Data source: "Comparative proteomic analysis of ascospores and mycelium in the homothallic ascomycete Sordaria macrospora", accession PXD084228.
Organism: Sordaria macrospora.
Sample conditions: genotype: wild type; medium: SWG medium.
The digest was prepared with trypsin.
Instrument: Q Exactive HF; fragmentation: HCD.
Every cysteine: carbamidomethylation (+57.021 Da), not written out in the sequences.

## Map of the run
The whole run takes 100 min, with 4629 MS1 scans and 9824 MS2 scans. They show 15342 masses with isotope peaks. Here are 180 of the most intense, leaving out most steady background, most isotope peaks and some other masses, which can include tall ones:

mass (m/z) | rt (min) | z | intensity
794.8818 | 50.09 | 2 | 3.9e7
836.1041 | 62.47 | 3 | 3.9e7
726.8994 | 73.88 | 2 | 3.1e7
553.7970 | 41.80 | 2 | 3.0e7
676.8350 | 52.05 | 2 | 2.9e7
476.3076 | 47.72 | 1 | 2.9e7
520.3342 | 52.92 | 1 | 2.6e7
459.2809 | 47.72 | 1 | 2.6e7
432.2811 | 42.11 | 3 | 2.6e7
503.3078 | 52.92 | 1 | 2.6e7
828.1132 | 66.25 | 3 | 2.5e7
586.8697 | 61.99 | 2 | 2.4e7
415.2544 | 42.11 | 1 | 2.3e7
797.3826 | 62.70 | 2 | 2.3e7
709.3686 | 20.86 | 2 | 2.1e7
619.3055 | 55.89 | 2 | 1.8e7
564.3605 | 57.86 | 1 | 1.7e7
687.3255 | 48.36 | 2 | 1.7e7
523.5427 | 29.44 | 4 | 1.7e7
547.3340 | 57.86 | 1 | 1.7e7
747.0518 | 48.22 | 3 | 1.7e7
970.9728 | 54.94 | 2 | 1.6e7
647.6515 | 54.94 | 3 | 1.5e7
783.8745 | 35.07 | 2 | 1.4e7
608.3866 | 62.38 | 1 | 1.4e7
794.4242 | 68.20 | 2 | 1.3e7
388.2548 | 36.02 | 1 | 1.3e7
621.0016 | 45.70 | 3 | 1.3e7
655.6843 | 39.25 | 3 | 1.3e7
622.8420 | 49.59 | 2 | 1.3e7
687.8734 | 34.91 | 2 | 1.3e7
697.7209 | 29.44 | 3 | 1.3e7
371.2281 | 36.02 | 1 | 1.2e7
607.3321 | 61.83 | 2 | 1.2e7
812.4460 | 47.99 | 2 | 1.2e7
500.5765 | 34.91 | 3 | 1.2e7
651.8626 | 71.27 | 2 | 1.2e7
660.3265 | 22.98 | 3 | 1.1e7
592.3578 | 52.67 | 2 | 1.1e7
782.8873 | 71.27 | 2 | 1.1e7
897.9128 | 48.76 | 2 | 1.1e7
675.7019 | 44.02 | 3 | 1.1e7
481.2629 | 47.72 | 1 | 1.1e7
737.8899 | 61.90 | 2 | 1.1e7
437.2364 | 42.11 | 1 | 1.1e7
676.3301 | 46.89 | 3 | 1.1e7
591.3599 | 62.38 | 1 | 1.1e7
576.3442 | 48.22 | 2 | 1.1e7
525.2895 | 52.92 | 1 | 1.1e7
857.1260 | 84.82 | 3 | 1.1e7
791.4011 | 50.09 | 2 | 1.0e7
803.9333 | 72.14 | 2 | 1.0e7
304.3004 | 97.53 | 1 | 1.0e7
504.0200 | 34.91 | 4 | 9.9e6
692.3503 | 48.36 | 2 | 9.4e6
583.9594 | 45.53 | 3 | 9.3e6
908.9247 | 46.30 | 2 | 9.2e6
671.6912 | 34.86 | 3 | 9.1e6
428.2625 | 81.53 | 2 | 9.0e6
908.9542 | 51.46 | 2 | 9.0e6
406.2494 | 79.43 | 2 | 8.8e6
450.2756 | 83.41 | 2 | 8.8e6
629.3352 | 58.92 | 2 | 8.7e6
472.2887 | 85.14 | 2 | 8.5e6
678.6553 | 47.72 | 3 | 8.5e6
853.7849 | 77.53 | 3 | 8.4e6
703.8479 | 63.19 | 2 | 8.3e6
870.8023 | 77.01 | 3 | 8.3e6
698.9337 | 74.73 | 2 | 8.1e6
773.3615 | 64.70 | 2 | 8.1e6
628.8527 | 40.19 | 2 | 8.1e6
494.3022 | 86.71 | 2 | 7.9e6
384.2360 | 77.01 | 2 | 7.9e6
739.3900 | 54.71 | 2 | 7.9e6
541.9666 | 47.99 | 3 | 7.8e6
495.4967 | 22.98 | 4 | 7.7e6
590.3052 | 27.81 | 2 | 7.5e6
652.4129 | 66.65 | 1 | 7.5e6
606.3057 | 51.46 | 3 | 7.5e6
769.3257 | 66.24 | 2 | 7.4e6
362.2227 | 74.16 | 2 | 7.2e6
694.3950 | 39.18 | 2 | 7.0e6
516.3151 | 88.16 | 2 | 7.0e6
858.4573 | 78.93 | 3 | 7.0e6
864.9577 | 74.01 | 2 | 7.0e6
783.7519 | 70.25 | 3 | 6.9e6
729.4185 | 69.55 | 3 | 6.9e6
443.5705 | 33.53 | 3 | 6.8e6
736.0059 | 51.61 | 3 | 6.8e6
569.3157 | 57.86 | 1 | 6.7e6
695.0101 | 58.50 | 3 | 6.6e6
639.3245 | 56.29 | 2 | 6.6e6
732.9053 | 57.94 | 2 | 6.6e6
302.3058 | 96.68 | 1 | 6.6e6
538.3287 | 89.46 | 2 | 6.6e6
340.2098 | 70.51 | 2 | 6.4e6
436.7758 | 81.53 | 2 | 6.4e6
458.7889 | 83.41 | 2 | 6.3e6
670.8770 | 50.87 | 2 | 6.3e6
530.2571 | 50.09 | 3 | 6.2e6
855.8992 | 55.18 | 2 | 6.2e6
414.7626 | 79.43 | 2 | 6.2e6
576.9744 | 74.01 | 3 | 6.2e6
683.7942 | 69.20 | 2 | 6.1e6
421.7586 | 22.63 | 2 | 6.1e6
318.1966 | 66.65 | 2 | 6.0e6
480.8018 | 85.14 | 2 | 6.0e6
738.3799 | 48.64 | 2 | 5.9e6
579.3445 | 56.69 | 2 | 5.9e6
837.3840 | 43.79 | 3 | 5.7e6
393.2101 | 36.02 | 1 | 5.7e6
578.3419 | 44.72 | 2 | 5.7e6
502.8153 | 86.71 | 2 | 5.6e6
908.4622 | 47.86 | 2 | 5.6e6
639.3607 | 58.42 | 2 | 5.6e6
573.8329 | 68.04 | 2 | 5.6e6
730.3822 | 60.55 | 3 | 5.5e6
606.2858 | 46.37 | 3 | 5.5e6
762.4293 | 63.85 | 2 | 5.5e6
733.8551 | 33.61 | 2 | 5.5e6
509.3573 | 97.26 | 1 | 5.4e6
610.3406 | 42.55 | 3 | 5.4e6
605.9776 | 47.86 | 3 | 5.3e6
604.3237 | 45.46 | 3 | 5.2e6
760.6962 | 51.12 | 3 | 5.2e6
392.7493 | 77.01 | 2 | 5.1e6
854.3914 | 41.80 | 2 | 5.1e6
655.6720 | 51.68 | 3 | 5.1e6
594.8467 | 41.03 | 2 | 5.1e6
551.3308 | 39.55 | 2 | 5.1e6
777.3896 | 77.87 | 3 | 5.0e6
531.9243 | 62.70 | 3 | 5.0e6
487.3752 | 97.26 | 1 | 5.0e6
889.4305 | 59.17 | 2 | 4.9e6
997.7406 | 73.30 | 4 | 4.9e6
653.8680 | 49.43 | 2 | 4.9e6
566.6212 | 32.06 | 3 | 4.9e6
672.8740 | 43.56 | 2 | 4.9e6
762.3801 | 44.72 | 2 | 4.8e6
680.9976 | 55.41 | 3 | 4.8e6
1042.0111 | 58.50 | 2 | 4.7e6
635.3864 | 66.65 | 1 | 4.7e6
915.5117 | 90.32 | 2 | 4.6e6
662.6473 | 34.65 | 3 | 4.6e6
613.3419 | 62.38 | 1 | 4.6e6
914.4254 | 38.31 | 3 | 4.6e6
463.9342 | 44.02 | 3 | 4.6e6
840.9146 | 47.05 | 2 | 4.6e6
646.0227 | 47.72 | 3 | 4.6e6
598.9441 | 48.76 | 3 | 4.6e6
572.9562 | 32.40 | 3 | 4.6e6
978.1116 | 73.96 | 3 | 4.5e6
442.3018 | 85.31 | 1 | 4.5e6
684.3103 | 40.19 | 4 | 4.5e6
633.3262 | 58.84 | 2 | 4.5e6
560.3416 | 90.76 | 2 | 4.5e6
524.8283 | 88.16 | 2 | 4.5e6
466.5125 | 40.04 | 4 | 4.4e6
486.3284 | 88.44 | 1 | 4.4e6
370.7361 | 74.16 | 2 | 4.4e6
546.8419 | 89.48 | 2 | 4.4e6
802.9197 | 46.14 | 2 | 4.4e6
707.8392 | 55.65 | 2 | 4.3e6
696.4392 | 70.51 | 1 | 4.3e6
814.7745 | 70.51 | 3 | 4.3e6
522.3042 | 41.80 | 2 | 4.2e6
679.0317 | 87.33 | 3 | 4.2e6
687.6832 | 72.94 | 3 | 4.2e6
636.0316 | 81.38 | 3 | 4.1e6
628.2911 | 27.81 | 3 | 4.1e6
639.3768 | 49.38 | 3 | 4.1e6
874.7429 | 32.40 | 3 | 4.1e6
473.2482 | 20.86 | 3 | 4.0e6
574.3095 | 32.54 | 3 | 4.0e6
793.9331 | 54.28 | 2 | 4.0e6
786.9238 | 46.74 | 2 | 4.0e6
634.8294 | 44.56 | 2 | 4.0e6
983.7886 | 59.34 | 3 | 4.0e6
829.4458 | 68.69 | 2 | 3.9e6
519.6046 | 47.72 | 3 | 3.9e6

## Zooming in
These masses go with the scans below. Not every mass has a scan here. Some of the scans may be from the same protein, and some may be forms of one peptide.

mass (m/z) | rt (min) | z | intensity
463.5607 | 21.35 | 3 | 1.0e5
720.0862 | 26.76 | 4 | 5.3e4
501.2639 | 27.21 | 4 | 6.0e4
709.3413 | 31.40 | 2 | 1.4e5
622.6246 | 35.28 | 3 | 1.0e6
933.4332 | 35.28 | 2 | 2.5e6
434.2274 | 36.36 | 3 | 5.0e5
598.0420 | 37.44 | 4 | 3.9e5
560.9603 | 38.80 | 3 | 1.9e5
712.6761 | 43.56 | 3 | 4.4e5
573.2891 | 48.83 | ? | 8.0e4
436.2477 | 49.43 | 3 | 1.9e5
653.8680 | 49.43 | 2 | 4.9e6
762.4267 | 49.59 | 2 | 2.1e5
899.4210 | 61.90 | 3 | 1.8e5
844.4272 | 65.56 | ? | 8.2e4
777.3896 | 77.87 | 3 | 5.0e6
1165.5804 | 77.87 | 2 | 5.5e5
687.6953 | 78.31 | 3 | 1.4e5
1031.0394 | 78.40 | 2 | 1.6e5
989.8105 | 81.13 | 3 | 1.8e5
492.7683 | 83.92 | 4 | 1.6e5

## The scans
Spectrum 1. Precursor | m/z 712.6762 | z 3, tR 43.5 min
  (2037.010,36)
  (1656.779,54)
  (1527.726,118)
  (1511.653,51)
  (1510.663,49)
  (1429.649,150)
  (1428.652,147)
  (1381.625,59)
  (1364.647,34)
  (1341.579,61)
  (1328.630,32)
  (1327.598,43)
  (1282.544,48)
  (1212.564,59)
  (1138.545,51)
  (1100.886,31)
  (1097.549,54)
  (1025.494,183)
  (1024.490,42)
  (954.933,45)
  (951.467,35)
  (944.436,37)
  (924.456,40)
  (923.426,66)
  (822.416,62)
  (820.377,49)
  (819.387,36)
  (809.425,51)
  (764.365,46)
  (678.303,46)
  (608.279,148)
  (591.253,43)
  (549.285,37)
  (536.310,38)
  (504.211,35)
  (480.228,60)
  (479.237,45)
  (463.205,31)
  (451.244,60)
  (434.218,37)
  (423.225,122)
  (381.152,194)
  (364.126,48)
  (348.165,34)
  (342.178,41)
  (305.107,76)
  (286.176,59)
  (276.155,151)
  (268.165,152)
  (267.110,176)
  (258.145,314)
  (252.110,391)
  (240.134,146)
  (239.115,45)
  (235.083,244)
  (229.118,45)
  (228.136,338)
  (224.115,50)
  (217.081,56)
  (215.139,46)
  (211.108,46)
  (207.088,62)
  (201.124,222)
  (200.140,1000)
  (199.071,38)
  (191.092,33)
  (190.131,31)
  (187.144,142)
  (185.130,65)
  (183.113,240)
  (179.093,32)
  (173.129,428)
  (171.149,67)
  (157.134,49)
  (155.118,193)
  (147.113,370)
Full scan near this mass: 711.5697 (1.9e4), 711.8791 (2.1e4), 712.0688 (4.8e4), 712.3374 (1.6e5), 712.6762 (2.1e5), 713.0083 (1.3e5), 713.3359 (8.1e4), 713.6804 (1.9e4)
Explained peaks: y1 at 147.11, y2 at 276.16, y3 at 423.23, y4 at 536.31, y8 at 1097.55, y8 2+ at 549.29, y10 at 1327.60, y11 at 1428.65, y12 at 1527.73, y12 2+ at 764.37, y13 at 1656.78, b2 at 228.14, b3 at 342.18, b4 at 479.24, b5 at 608.28, b8 at 923.43, y2-H2O at 258.15, y13-NH3 2+ at 820.38, b2-NH3 at 211.11, b5-NH3 at 591.25, a2 at 200.14, a4 at 451.24, int. VT-CO at 173.13, int. VT-H2O at 183.11, int. TD-H2O at 199.07, int. VT at 201.12, int. TD at 217.08, int. NH-CO at 224.12, int. EV at 229.12, int. HE-CO at 239.12, int. NH at 252.11, int. HE at 267.11, int. NHE at 381.15, y11 13C at 1429.65
Candidate sequences:
- NINHEVTDDEFRELFEK via the M+1 peak (99%)
Protein: Polyadenylate-binding protein (SMACR_03445, A0A8S8ZXM2)

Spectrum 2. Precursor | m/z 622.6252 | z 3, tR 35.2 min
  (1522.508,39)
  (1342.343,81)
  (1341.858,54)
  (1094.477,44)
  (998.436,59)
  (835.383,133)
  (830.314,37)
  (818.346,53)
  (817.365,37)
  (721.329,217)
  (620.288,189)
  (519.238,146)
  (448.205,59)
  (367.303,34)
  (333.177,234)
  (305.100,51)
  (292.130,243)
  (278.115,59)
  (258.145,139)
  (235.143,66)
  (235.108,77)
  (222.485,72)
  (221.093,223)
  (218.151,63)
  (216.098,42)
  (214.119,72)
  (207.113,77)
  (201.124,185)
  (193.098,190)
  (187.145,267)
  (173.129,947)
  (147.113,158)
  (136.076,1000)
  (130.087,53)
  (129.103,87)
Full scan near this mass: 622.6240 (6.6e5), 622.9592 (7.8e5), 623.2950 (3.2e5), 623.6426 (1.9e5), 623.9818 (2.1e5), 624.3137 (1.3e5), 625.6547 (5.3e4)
Explained peaks: y1 at 147.11, y3 at 333.18, y4 at 448.21, y5 at 519.24, y6 at 620.29, y7 at 721.33, y8 at 835.38, y9 at 998.44, b2 at 201.12, b3 at 258.15, y1-H2O at 129.10, y1-NH3 at 130.09, y8-H2O at 817.37, y8-NH3 at 818.35, y10-H2O at 1094.48, a2 at 173.13, int. GY-CO at 193.10, int. YA-CO at 207.11, int. VN at 214.12, int. NT at 216.10, int. GY at 221.09, int. YA at 235.11, int. NY at 278.12, int. GYA at 292.13, immonium Y at 136.08
Candidate sequences:
- SLGYAYVNYNTTADGEK (99%)
Protein: Polyadenylate-binding protein (SMACR_03445, A0A8S8ZXM2)

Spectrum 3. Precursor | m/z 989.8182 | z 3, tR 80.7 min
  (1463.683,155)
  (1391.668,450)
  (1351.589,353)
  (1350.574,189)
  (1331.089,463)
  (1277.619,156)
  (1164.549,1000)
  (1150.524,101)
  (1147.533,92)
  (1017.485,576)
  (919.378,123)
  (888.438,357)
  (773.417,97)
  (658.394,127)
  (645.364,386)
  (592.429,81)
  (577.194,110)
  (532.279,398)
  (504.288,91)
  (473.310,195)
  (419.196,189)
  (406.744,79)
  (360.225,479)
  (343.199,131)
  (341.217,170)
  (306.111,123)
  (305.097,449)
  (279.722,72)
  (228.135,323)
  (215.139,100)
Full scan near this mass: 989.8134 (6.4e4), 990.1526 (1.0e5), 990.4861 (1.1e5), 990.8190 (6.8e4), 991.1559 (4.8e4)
Explained peaks: y3 at 360.23, y4 at 473.31, y6 at 658.39, y7 at 773.42, y8 at 888.44, y9 at 1017.49, y10 at 1164.55, y11 at 1277.62, y12 at 1391.67, b2 at 215.14, b4 at 419.20, b5 at 532.28, b6 at 645.36, b10 at 1150.52, b12 at 1350.57, b13 at 1463.68, y3-NH3 at 343.20, y10-NH3 at 1147.53, a5 at 504.29, int. IN at 228.14, int. TGM(ox) at 306.11, int. LIN at 341.22
Candidate sequences:
- ITGM(ox)LLEM(ox)DNAELINLFEDDNALNVK (99%)
Protein: Polyadenylate-binding protein (SMACR_03445, A0A8S8ZXM2)

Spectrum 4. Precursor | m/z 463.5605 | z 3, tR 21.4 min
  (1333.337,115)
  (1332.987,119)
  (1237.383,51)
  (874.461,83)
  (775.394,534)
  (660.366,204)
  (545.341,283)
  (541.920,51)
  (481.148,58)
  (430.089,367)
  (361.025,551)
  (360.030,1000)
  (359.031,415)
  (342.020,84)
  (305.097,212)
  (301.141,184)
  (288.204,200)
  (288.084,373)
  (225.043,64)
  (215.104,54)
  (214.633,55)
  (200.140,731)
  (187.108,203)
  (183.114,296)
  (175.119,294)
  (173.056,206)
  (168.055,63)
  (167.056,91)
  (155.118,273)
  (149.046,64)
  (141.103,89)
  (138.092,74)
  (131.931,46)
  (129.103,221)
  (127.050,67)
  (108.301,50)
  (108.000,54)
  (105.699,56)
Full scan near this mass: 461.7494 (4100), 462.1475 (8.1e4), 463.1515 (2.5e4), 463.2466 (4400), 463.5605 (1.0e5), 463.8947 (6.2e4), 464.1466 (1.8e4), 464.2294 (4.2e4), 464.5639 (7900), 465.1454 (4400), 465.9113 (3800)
Explained peaks: y1 at 175.12, y2 at 288.20, y4 at 545.34, y5 at 660.37, y6 at 775.39, y7 at 874.46, a2 at 200.14, int. GDD at 288.08
Candidate sequences:
- NLGDDVDDEKLR (99%)
Protein: Polyadenylate-binding protein (SMACR_03445, A0A8S8ZXM2)

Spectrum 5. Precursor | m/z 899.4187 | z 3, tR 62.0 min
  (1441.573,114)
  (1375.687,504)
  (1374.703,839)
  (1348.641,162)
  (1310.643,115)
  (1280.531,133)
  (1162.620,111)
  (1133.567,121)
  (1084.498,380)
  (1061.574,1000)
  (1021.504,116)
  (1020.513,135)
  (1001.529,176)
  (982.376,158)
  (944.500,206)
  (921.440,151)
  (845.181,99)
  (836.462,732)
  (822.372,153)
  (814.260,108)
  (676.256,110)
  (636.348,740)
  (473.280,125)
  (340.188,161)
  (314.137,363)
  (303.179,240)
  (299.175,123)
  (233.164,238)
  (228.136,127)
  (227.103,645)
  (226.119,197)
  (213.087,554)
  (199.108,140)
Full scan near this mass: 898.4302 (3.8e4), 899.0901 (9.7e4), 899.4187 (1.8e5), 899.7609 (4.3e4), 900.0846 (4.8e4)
Explained peaks: y2 at 303.18, y4 at 473.28, y5 at 636.35, y7 at 836.46, y9 at 1061.57, y10 at 1162.62, y12 at 1374.70, b8 at 982.38, a2 at 233.16, int. TP at 199.11, int. PD at 213.09, int. PQ at 226.12, int. PE at 227.10, int. VQ at 228.14, int. PDT at 314.14, int. PEI at 340.19
Candidate sequences:
- LFETDDNM(ox)PEIPDTPQSIYAVQR via the M+1 peak (65%)
- LFETDDN(deam)M(ox)PEIPDTPQSIYAVQR (25%)
Deamidation and a 13C precursor both add about 1 Da.
Protein: Uncharacterized protein (SMACR_04858, A0A8S9A0I2)

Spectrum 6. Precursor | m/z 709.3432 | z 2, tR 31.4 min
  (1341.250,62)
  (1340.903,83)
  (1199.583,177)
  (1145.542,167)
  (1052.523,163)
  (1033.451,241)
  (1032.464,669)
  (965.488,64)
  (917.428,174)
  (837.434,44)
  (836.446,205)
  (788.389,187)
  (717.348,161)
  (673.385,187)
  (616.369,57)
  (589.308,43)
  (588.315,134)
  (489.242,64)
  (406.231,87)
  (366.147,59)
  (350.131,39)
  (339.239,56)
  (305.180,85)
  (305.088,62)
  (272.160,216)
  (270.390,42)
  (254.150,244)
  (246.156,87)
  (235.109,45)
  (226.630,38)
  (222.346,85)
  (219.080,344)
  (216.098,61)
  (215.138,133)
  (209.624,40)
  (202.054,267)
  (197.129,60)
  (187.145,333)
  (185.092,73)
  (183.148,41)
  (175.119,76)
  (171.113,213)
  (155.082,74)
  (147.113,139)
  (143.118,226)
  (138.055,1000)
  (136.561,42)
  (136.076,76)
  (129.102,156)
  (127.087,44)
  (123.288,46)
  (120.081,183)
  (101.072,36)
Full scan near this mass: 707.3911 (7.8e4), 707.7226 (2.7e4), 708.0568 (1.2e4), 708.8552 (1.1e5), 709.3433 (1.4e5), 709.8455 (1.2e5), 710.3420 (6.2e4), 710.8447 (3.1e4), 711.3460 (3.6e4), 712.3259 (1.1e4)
Explained peaks: y1 at 147.11, y3 at 305.18, y4 at 406.23, y6 at 616.37, y7 at 673.39, y8 at 836.45, y9 at 965.49, y10 at 1052.52, y11 at 1199.58, b2 at 219.08, b3 at 366.15, y1-H2O at 129.10, b2-CH4SO at 155.08, int. EYG at 350.13, immonium F at 120.08, immonium Y at 136.08
Candidate sequences:
- AM(ox)FSEYGPITSAK (90%)
Protein: Polyadenylate-binding protein (SMACR_03445, A0A8S8ZXM2)
Likely also present: GLTIDEAEVNEAR, charge 2, m/z 708.85; its peaks: b2 at 171.11, y1 at 175.12, y2 at 246.16, b3 at 272.16, y4 at 489.24, y6 at 717.35, y7 at 788.39, y8 at 917.43, y10 at 1145.54

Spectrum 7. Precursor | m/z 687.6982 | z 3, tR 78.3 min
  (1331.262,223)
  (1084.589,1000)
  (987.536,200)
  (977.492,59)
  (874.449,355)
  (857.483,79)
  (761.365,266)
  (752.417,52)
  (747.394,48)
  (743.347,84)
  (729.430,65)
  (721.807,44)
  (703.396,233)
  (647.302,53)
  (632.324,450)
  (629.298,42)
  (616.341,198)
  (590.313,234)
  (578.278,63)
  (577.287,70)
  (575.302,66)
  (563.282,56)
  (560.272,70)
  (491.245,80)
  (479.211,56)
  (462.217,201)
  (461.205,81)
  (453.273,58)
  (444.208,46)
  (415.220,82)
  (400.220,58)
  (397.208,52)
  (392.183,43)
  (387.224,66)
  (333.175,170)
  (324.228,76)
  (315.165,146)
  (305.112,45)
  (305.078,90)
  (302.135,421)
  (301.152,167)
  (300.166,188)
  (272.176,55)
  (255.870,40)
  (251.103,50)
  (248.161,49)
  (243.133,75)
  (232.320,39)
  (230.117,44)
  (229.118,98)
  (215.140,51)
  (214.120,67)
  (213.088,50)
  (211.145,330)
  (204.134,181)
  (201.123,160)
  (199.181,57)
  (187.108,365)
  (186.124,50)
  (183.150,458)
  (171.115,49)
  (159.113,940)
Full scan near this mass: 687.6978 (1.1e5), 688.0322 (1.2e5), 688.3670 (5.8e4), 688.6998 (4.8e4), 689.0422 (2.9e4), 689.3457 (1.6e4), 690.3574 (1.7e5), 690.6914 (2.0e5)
Explained peaks: y2 at 204.13, y3 at 333.18, y4 at 462.22, y5 at 575.30, y6 at 632.32, y7 at 761.37, y8 at 874.45, y9 at 987.54, y10 at 1084.59, b2 at 187.11, b3 at 302.14, b4 at 415.22, b5 at 578.28, b9 at 977.49, y2-H2O at 186.12, y3-H2O at 315.17, y4-H2O at 444.21, y7-H2O at 743.35, b4-H2O at 397.21, b5-H2O at 560.27, b6-H2O at 647.30, a2 at 159.11, a4 at 387.22, int. PL-CO at 183.15, int. DL-CO at 201.12, int. PL at 211.15, int. VN at 214.12, int. LE-CO at 215.14, int. DL at 229.12, int. LE at 243.13, int. YS at 251.10, int. SVN at 301.15, int. PLL at 324.23, int. DLY at 392.18, int. SVNV at 400.22, int. PLLE at 453.27, int. DLYS at 479.21, int. VDLY at 491.25
Candidate sequences:
- SVDLYSVNVPLLEGLEEGK (99%)
Protein: Survival protein SurE-like phosphatase/nucleotidase domain-containing protein (SMACR_03377, A0A8S8ZWI1)

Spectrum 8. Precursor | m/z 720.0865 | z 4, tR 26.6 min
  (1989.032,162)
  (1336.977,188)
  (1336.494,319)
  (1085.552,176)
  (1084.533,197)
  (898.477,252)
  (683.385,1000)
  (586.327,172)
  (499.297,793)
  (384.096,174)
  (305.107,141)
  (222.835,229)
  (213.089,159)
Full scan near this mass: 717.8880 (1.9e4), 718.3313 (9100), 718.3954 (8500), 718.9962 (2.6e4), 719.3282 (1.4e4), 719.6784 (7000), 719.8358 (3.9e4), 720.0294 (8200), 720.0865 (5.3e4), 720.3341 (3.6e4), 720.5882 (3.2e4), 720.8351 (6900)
Explained peaks: y4 at 499.30, y5 at 586.33, y6 at 683.39, y9 at 898.48, y11 at 1084.53
Candidate sequences:
- GAGTNASSHLYDDDLM(ox)KADGSAPSPVQR via the M+1 peak (55%)
Protein: Uncharacterized protein (SMACR_04858, A0A8S9A0I2), if the peptide is right

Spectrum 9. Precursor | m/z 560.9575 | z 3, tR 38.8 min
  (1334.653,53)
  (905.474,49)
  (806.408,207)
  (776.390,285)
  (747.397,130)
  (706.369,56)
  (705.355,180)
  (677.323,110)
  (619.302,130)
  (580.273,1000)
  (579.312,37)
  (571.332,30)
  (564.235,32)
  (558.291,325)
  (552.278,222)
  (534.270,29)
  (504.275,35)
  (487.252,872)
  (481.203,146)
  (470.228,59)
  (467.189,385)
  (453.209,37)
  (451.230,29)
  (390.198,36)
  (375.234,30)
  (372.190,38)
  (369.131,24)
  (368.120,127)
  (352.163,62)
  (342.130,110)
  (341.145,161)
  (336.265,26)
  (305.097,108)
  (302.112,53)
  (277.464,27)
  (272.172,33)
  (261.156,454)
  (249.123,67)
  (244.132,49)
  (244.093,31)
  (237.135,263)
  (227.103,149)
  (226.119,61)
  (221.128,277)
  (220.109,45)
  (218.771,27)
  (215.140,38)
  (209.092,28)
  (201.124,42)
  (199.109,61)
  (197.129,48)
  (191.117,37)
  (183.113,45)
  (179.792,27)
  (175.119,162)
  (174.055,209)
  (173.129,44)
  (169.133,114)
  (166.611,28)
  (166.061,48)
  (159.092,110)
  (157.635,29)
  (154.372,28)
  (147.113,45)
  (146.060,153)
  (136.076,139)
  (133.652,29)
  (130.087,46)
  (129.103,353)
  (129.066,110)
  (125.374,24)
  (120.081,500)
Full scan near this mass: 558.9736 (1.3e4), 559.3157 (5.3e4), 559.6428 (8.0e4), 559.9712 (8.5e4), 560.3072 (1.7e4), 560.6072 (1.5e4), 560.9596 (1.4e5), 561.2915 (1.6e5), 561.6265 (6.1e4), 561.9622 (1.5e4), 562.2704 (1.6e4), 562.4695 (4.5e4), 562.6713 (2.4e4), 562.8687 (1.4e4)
Explained peaks: y1 at 147.11, y2 at 261.16, y3 at 390.20, y4 at 487.25, y4 2+ at 244.13, y5 at 558.29, y6 at 705.36, y7 at 806.41, y8 at 905.47, b2 at 237.14, b3 at 352.16, b4 at 467.19, b5 at 580.27, b6 at 677.32, b7 at 776.39, y1-H2O at 129.10, y1-NH3 at 130.09, y3-H2O at 372.19, y4-NH3 at 470.23, a5 at 552.28, int. PV-CO at 169.13, int. VT-CO at 173.13, int. VT-H2O at 183.11, int. PV at 197.13, int. PE-CO at 199.11, int. VT at 201.12, int. PE-H2O at 209.09, int. TF-CO at 221.13, int. PE at 227.10, int. EN at 244.09, int. TF at 249.12, int. PEN at 341.15, int. HDD at 368.12, int. HDDI at 481.20, immonium F at 120.08
Candidate sequences:
- VHDDIPVVTFAPENK (99%)
Protein: Uncharacterized protein (SMACR_06049, A0A8S8ZIT9)

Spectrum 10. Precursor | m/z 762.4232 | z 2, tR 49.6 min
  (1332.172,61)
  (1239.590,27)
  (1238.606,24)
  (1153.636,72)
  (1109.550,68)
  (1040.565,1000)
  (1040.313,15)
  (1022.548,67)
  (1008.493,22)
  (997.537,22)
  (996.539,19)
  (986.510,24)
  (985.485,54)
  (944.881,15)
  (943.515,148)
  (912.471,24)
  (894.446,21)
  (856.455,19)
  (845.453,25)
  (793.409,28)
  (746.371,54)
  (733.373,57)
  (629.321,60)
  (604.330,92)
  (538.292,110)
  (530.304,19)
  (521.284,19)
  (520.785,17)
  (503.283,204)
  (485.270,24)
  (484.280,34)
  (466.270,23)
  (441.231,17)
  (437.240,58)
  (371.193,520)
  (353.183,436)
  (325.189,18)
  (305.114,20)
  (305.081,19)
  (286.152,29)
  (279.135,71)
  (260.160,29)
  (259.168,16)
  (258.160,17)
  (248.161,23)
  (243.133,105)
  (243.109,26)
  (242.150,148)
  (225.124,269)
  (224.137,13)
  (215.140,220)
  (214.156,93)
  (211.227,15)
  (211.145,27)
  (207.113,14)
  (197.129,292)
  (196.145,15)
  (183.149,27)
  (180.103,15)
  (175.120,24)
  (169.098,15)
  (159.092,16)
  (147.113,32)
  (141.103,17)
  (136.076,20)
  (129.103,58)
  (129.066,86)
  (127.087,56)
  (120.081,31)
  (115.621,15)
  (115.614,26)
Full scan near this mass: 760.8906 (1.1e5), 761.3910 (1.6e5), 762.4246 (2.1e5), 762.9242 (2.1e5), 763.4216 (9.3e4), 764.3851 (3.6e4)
Explained peaks: y1 at 147.11, y2 at 248.16, y5 at 503.28, y6 at 604.33, y7 at 733.37, y9 at 943.52, y10 at 1040.57, y10 2+ at 520.79, b2 at 243.13, b3 at 371.19, b4 at 484.28, y1-H2O at 129.10, y5-H2O at 485.27, y10-H2O at 1022.55, b2-H2O at 225.12, b3-H2O at 353.18, b4-H2O at 466.27, a2 at 215.14, int. LP-CO at 183.15, int. LP at 211.15, int. LQ-CO at 214.16, int. LQ at 242.15, int. PPLE at 437.24, int. PPLET at 538.29, y10 2+ 13C at 521.28
Candidate sequences:
- ELQLPPLETPSATK (99%)
Protein: Survival protein SurE-like phosphatase/nucleotidase domain-containing protein (SMACR_03377, A0A8S8ZWI1)

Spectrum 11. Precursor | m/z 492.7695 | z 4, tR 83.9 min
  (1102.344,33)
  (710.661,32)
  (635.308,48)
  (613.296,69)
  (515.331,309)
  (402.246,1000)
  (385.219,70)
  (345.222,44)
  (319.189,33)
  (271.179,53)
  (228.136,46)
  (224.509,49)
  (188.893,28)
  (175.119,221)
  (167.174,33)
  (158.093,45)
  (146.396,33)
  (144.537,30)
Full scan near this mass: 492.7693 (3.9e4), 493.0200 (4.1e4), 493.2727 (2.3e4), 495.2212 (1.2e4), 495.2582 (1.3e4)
Explained peaks: y1 at 175.12, y3 at 345.22, y4 at 402.25, y5 at 515.33, y1-NH3 at 158.09, y4-NH3 at 385.22, int. QV at 228.14
Candidate sequences:
- KGGARFFQVGFEELGLGR (60%)
Protein: Glycoside hydrolase family 71 protein (SMACR_05840, A0A8S8ZH90), if the peptide is right

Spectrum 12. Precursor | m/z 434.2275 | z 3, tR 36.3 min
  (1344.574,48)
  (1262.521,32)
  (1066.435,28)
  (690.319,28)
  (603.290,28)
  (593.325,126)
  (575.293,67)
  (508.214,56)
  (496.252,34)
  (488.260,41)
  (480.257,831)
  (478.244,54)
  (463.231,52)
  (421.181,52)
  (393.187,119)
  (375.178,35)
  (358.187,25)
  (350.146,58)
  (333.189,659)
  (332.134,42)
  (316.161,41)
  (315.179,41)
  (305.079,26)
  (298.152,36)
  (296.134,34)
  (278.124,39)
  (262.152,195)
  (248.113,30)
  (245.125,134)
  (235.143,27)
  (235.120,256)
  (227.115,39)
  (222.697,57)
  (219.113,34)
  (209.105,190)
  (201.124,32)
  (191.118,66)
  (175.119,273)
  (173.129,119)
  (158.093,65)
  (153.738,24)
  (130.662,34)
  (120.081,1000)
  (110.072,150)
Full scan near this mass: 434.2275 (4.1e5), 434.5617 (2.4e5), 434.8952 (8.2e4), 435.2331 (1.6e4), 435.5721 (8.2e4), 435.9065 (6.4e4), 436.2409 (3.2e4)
Explained peaks: y1 at 175.12, y2 at 262.15, y3 at 333.19, y4 at 480.26, y11 2+ at 593.33, b3 at 350.15, b4 at 421.18, b5 at 508.21, y1-NH3 at 158.09, y2-NH3 at 245.13, y3-H2O at 315.18, y3-NH3 at 316.16, y4-NH3 at 463.23, b3-H2O at 332.13, b6-H2O at 603.29, b7-H2O at 690.32, a4 at 393.19, int. SL-CO at 173.13, int. FA-CO at 191.12, int. SL at 201.12, int. HA at 209.11, int. FA at 219.11, int. PH at 235.12, int. HAS-H2O at 278.12, int. HAS at 296.13, immonium H at 110.07, immonium F at 120.08
Candidate sequences:
- DPHASLSLFASR (99%)
Protein: Uncharacterized protein (SMACR_04858, A0A8S9A0I2)

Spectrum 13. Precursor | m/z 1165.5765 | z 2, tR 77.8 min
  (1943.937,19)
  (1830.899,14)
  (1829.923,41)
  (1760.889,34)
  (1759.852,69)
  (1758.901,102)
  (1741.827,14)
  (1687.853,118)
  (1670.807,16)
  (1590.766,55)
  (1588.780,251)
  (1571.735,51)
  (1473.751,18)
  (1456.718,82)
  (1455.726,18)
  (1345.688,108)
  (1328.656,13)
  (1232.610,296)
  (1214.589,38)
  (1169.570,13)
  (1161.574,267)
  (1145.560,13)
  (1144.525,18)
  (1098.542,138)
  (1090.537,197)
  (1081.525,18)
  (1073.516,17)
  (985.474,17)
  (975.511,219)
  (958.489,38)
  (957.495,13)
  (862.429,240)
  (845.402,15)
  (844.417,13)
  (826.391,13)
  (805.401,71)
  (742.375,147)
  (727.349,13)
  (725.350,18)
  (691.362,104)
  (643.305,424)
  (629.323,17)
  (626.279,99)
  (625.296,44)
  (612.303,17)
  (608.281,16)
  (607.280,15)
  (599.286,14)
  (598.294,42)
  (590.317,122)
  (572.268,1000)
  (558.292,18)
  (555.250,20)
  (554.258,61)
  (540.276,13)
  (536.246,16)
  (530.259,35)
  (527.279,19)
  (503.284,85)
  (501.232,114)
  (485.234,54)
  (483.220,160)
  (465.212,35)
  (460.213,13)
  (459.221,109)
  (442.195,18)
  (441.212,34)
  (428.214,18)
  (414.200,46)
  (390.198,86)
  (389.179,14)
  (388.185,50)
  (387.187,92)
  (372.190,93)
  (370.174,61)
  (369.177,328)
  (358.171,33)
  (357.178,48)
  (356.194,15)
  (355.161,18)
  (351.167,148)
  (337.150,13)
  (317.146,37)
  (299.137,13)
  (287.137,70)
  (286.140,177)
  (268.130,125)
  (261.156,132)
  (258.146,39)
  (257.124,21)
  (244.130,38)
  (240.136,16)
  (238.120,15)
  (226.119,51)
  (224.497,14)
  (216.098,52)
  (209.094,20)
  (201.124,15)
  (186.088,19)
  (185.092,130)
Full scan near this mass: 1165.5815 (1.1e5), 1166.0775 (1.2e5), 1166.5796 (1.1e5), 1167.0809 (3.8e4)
Explained peaks: y2 at 261.16, y3 at 390.20, y4 at 503.28, y5 at 590.32, y6 at 691.36, y7 at 805.40, y8 at 862.43, y9 at 975.51, y10 at 1090.54, y11 at 1161.57, y12 at 1232.61, y13 at 1345.69, y14 at 1473.75, y15 at 1588.78, y16 at 1687.85, y17 at 1758.90, y18 at 1829.92, b2 at 185.09, b3 at 286.14, b4 at 387.19, b5 at 501.23, b6 at 572.27, b7 at 643.31, b8 at 742.38, b11 at 1098.54, b12 at 1169.57, y2-NH3 at 244.13, y3-H2O at 372.19, y8-NH3 at 845.40, y9-H2O at 957.50, y9-NH3 at 958.49, y12-H2O at 1214.59, y13-NH3 at 1328.66, y14-NH3 at 1456.72, y16-NH3 at 1670.81, b3-H2O at 268.13, b4-H2O at 369.18, b5-H2O at 483.22, b6-H2O at 554.26, b7-H2O at 625.30, b7-NH3 at 626.28, b8-NH3 at 725.35, b11-NH3 at 1081.53, a3 at 258.15, int. NA at 186.09, int. SL at 201.12, int. TN at 216.10, int. NAA at 257.12, int. TNA at 287.14, int. TTN-H2O at 299.14, int. TTN at 317.15, int. NAAV at 356.19, int. DQL at 357.18, int. TNAA at 358.17, int. ATTN at 388.19, int. AVDQ at 414.20, int. DQLA at 428.21
Candidate sequences:
- (ac)-AATTNAAVDQLAADLGNTSLENK (99%)
Protein: Polyadenylate-binding protein (SMACR_03445, A0A8S8ZXM2)

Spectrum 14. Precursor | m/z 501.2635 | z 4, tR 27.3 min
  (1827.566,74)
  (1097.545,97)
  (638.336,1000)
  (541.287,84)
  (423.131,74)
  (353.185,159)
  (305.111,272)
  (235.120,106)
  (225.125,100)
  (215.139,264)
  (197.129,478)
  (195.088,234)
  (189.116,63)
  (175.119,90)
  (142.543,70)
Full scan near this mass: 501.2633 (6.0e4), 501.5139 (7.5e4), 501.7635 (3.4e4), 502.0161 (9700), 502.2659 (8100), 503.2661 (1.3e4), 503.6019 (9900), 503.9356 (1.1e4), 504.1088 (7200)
Explained peaks: y1 at 175.12, y4 at 541.29, y5 at 638.34, y9 at 1097.55, b2-H2O at 225.13, b3-H2O at 353.19, a2 at 215.14, int. GH at 195.09, int. PH at 235.12
Candidate sequences:
- ELQAAGHVVSVCLPHTQR (60%)
Protein: Survival protein SurE-like phosphatase/nucleotidase domain-containing protein (SMACR_03377, A0A8S8ZWI1), if the peptide is right

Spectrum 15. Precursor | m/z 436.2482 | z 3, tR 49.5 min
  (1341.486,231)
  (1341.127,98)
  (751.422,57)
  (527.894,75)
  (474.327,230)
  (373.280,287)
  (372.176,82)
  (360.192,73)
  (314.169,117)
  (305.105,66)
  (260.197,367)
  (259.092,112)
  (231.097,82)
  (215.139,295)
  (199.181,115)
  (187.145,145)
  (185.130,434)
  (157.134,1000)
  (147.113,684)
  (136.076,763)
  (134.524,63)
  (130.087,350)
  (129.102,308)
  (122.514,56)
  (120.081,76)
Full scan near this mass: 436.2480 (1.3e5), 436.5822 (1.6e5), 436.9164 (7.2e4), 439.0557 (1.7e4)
Explained peaks: y1 at 147.11, y2 at 260.20, y3 at 373.28, y3 2+ at 187.15, y4 at 474.33, y6 at 751.42, b2 at 185.13, b3 at 314.17, y1-H2O at 129.10, y1-NH3 at 130.09, a2 at 157.13, int. TL at 215.14, int. EE-CO at 231.10, int. EE at 259.09, int. LEE at 372.18, immonium Y at 136.08
Candidate sequences:
- ALEELNYTLIK (99%)
Protein: Polyadenylate-binding protein (SMACR_03445, A0A8S8ZXM2)

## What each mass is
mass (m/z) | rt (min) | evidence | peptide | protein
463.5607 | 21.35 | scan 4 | NLGDDVDDEKLR | Polyadenylate-binding protein (A0A8S8ZXM2)
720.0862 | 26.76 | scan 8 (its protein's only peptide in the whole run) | GAGTNASSHLYDDDLM(ox)KADGSAPSPVQR via the M+1 peak (uncertain) | Uncharacterized protein (A0A8S9A0I2), if the peptide is right (rests on one peptide)
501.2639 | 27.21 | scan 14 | ELQAAGHVVSVCLPHTQR (uncertain) | Survival protein SurE-like phosphatase/nucleotidase domain-containing protein (A0A8S8ZWI1), if the peptide is right
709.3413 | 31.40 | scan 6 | AM(ox)FSEYGPITSAK | Polyadenylate-binding protein (A0A8S8ZXM2)
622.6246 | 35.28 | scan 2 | SLGYAYVNYNTTADGEK | Polyadenylate-binding protein (A0A8S8ZXM2)
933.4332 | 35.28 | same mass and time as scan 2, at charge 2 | SLGYAYVNYNTTADGEK | Polyadenylate-binding protein (A0A8S8ZXM2)
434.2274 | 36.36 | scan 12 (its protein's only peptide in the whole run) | DPHASLSLFASR | Uncharacterized protein (A0A8S9A0I2) (rests on one peptide)
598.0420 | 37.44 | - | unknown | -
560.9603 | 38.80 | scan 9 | VHDDIPVVTFAPENK | Uncharacterized protein (A0A8S8ZIT9)
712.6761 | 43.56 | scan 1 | NINHEVTDDEFRELFEK via the M+1 peak | Polyadenylate-binding protein (A0A8S8ZXM2)
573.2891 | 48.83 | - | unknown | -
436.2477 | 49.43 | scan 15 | ALEELNYTLIK | Polyadenylate-binding protein (A0A8S8ZXM2)
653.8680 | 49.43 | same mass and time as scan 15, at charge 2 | ALEELNYTLIK | Polyadenylate-binding protein (A0A8S8ZXM2)
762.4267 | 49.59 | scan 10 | ELQLPPLETPSATK | Survival protein SurE-like phosphatase/nucleotidase domain-containing protein (A0A8S8ZWI1)
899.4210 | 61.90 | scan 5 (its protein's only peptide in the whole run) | LFETDDNM(ox)PEIPDTPQSIYAVQR via the M+1 peak (uncertain) | Uncharacterized protein (A0A8S9A0I2) (rests on one peptide)
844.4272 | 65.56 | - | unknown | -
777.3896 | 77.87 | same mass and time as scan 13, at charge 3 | (ac)-AATTNAAVDQLAADLGNTSLENK | Polyadenylate-binding protein (A0A8S8ZXM2)
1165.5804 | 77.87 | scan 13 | (ac)-AATTNAAVDQLAADLGNTSLENK | Polyadenylate-binding protein (A0A8S8ZXM2)
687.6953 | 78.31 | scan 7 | SVDLYSVNVPLLEGLEEGK | Survival protein SurE-like phosphatase/nucleotidase domain-containing protein (A0A8S8ZWI1)
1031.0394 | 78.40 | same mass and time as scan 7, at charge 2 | SVDLYSVNVPLLEGLEEGK | Survival protein SurE-like phosphatase/nucleotidase domain-containing protein (A0A8S8ZWI1)
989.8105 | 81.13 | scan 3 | ITGM(ox)LLEM(ox)DNAELINLFEDDNALNVK | Polyadenylate-binding protein (A0A8S8ZXM2)
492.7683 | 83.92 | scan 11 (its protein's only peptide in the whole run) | KGGARFFQVGFEELGLGR (uncertain) | Glycoside hydrolase family 71 protein (A0A8S8ZH90), if the peptide is right (rests on one peptide)

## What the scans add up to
- Scans 1, 2, 3, 4, 6, 13 and 15: 7 peptides of Polyadenylate-binding protein (SMACR_03445, A0A8S8ZXM2). These scans cover residues 2-24, 101-128, 248-264, 351-375 and 695-720 of its 765 residues.
- Scans 5 and 12: 2 peptides of Uncharacterized protein (SMACR_04858, A0A8S9A0I2). These scans cover residues 183-194 and 260-282 of its 653 residues. Scan 8 may belong here too.
- Scans 7 and 10: 2 peptides of Survival protein SurE-like phosphatase/nucleotidase domain-containing protein (SMACR_03377, A0A8S8ZWI1). These scans cover residues 211-229 and 345-358 of its 849 residues. Scan 14 may belong here too.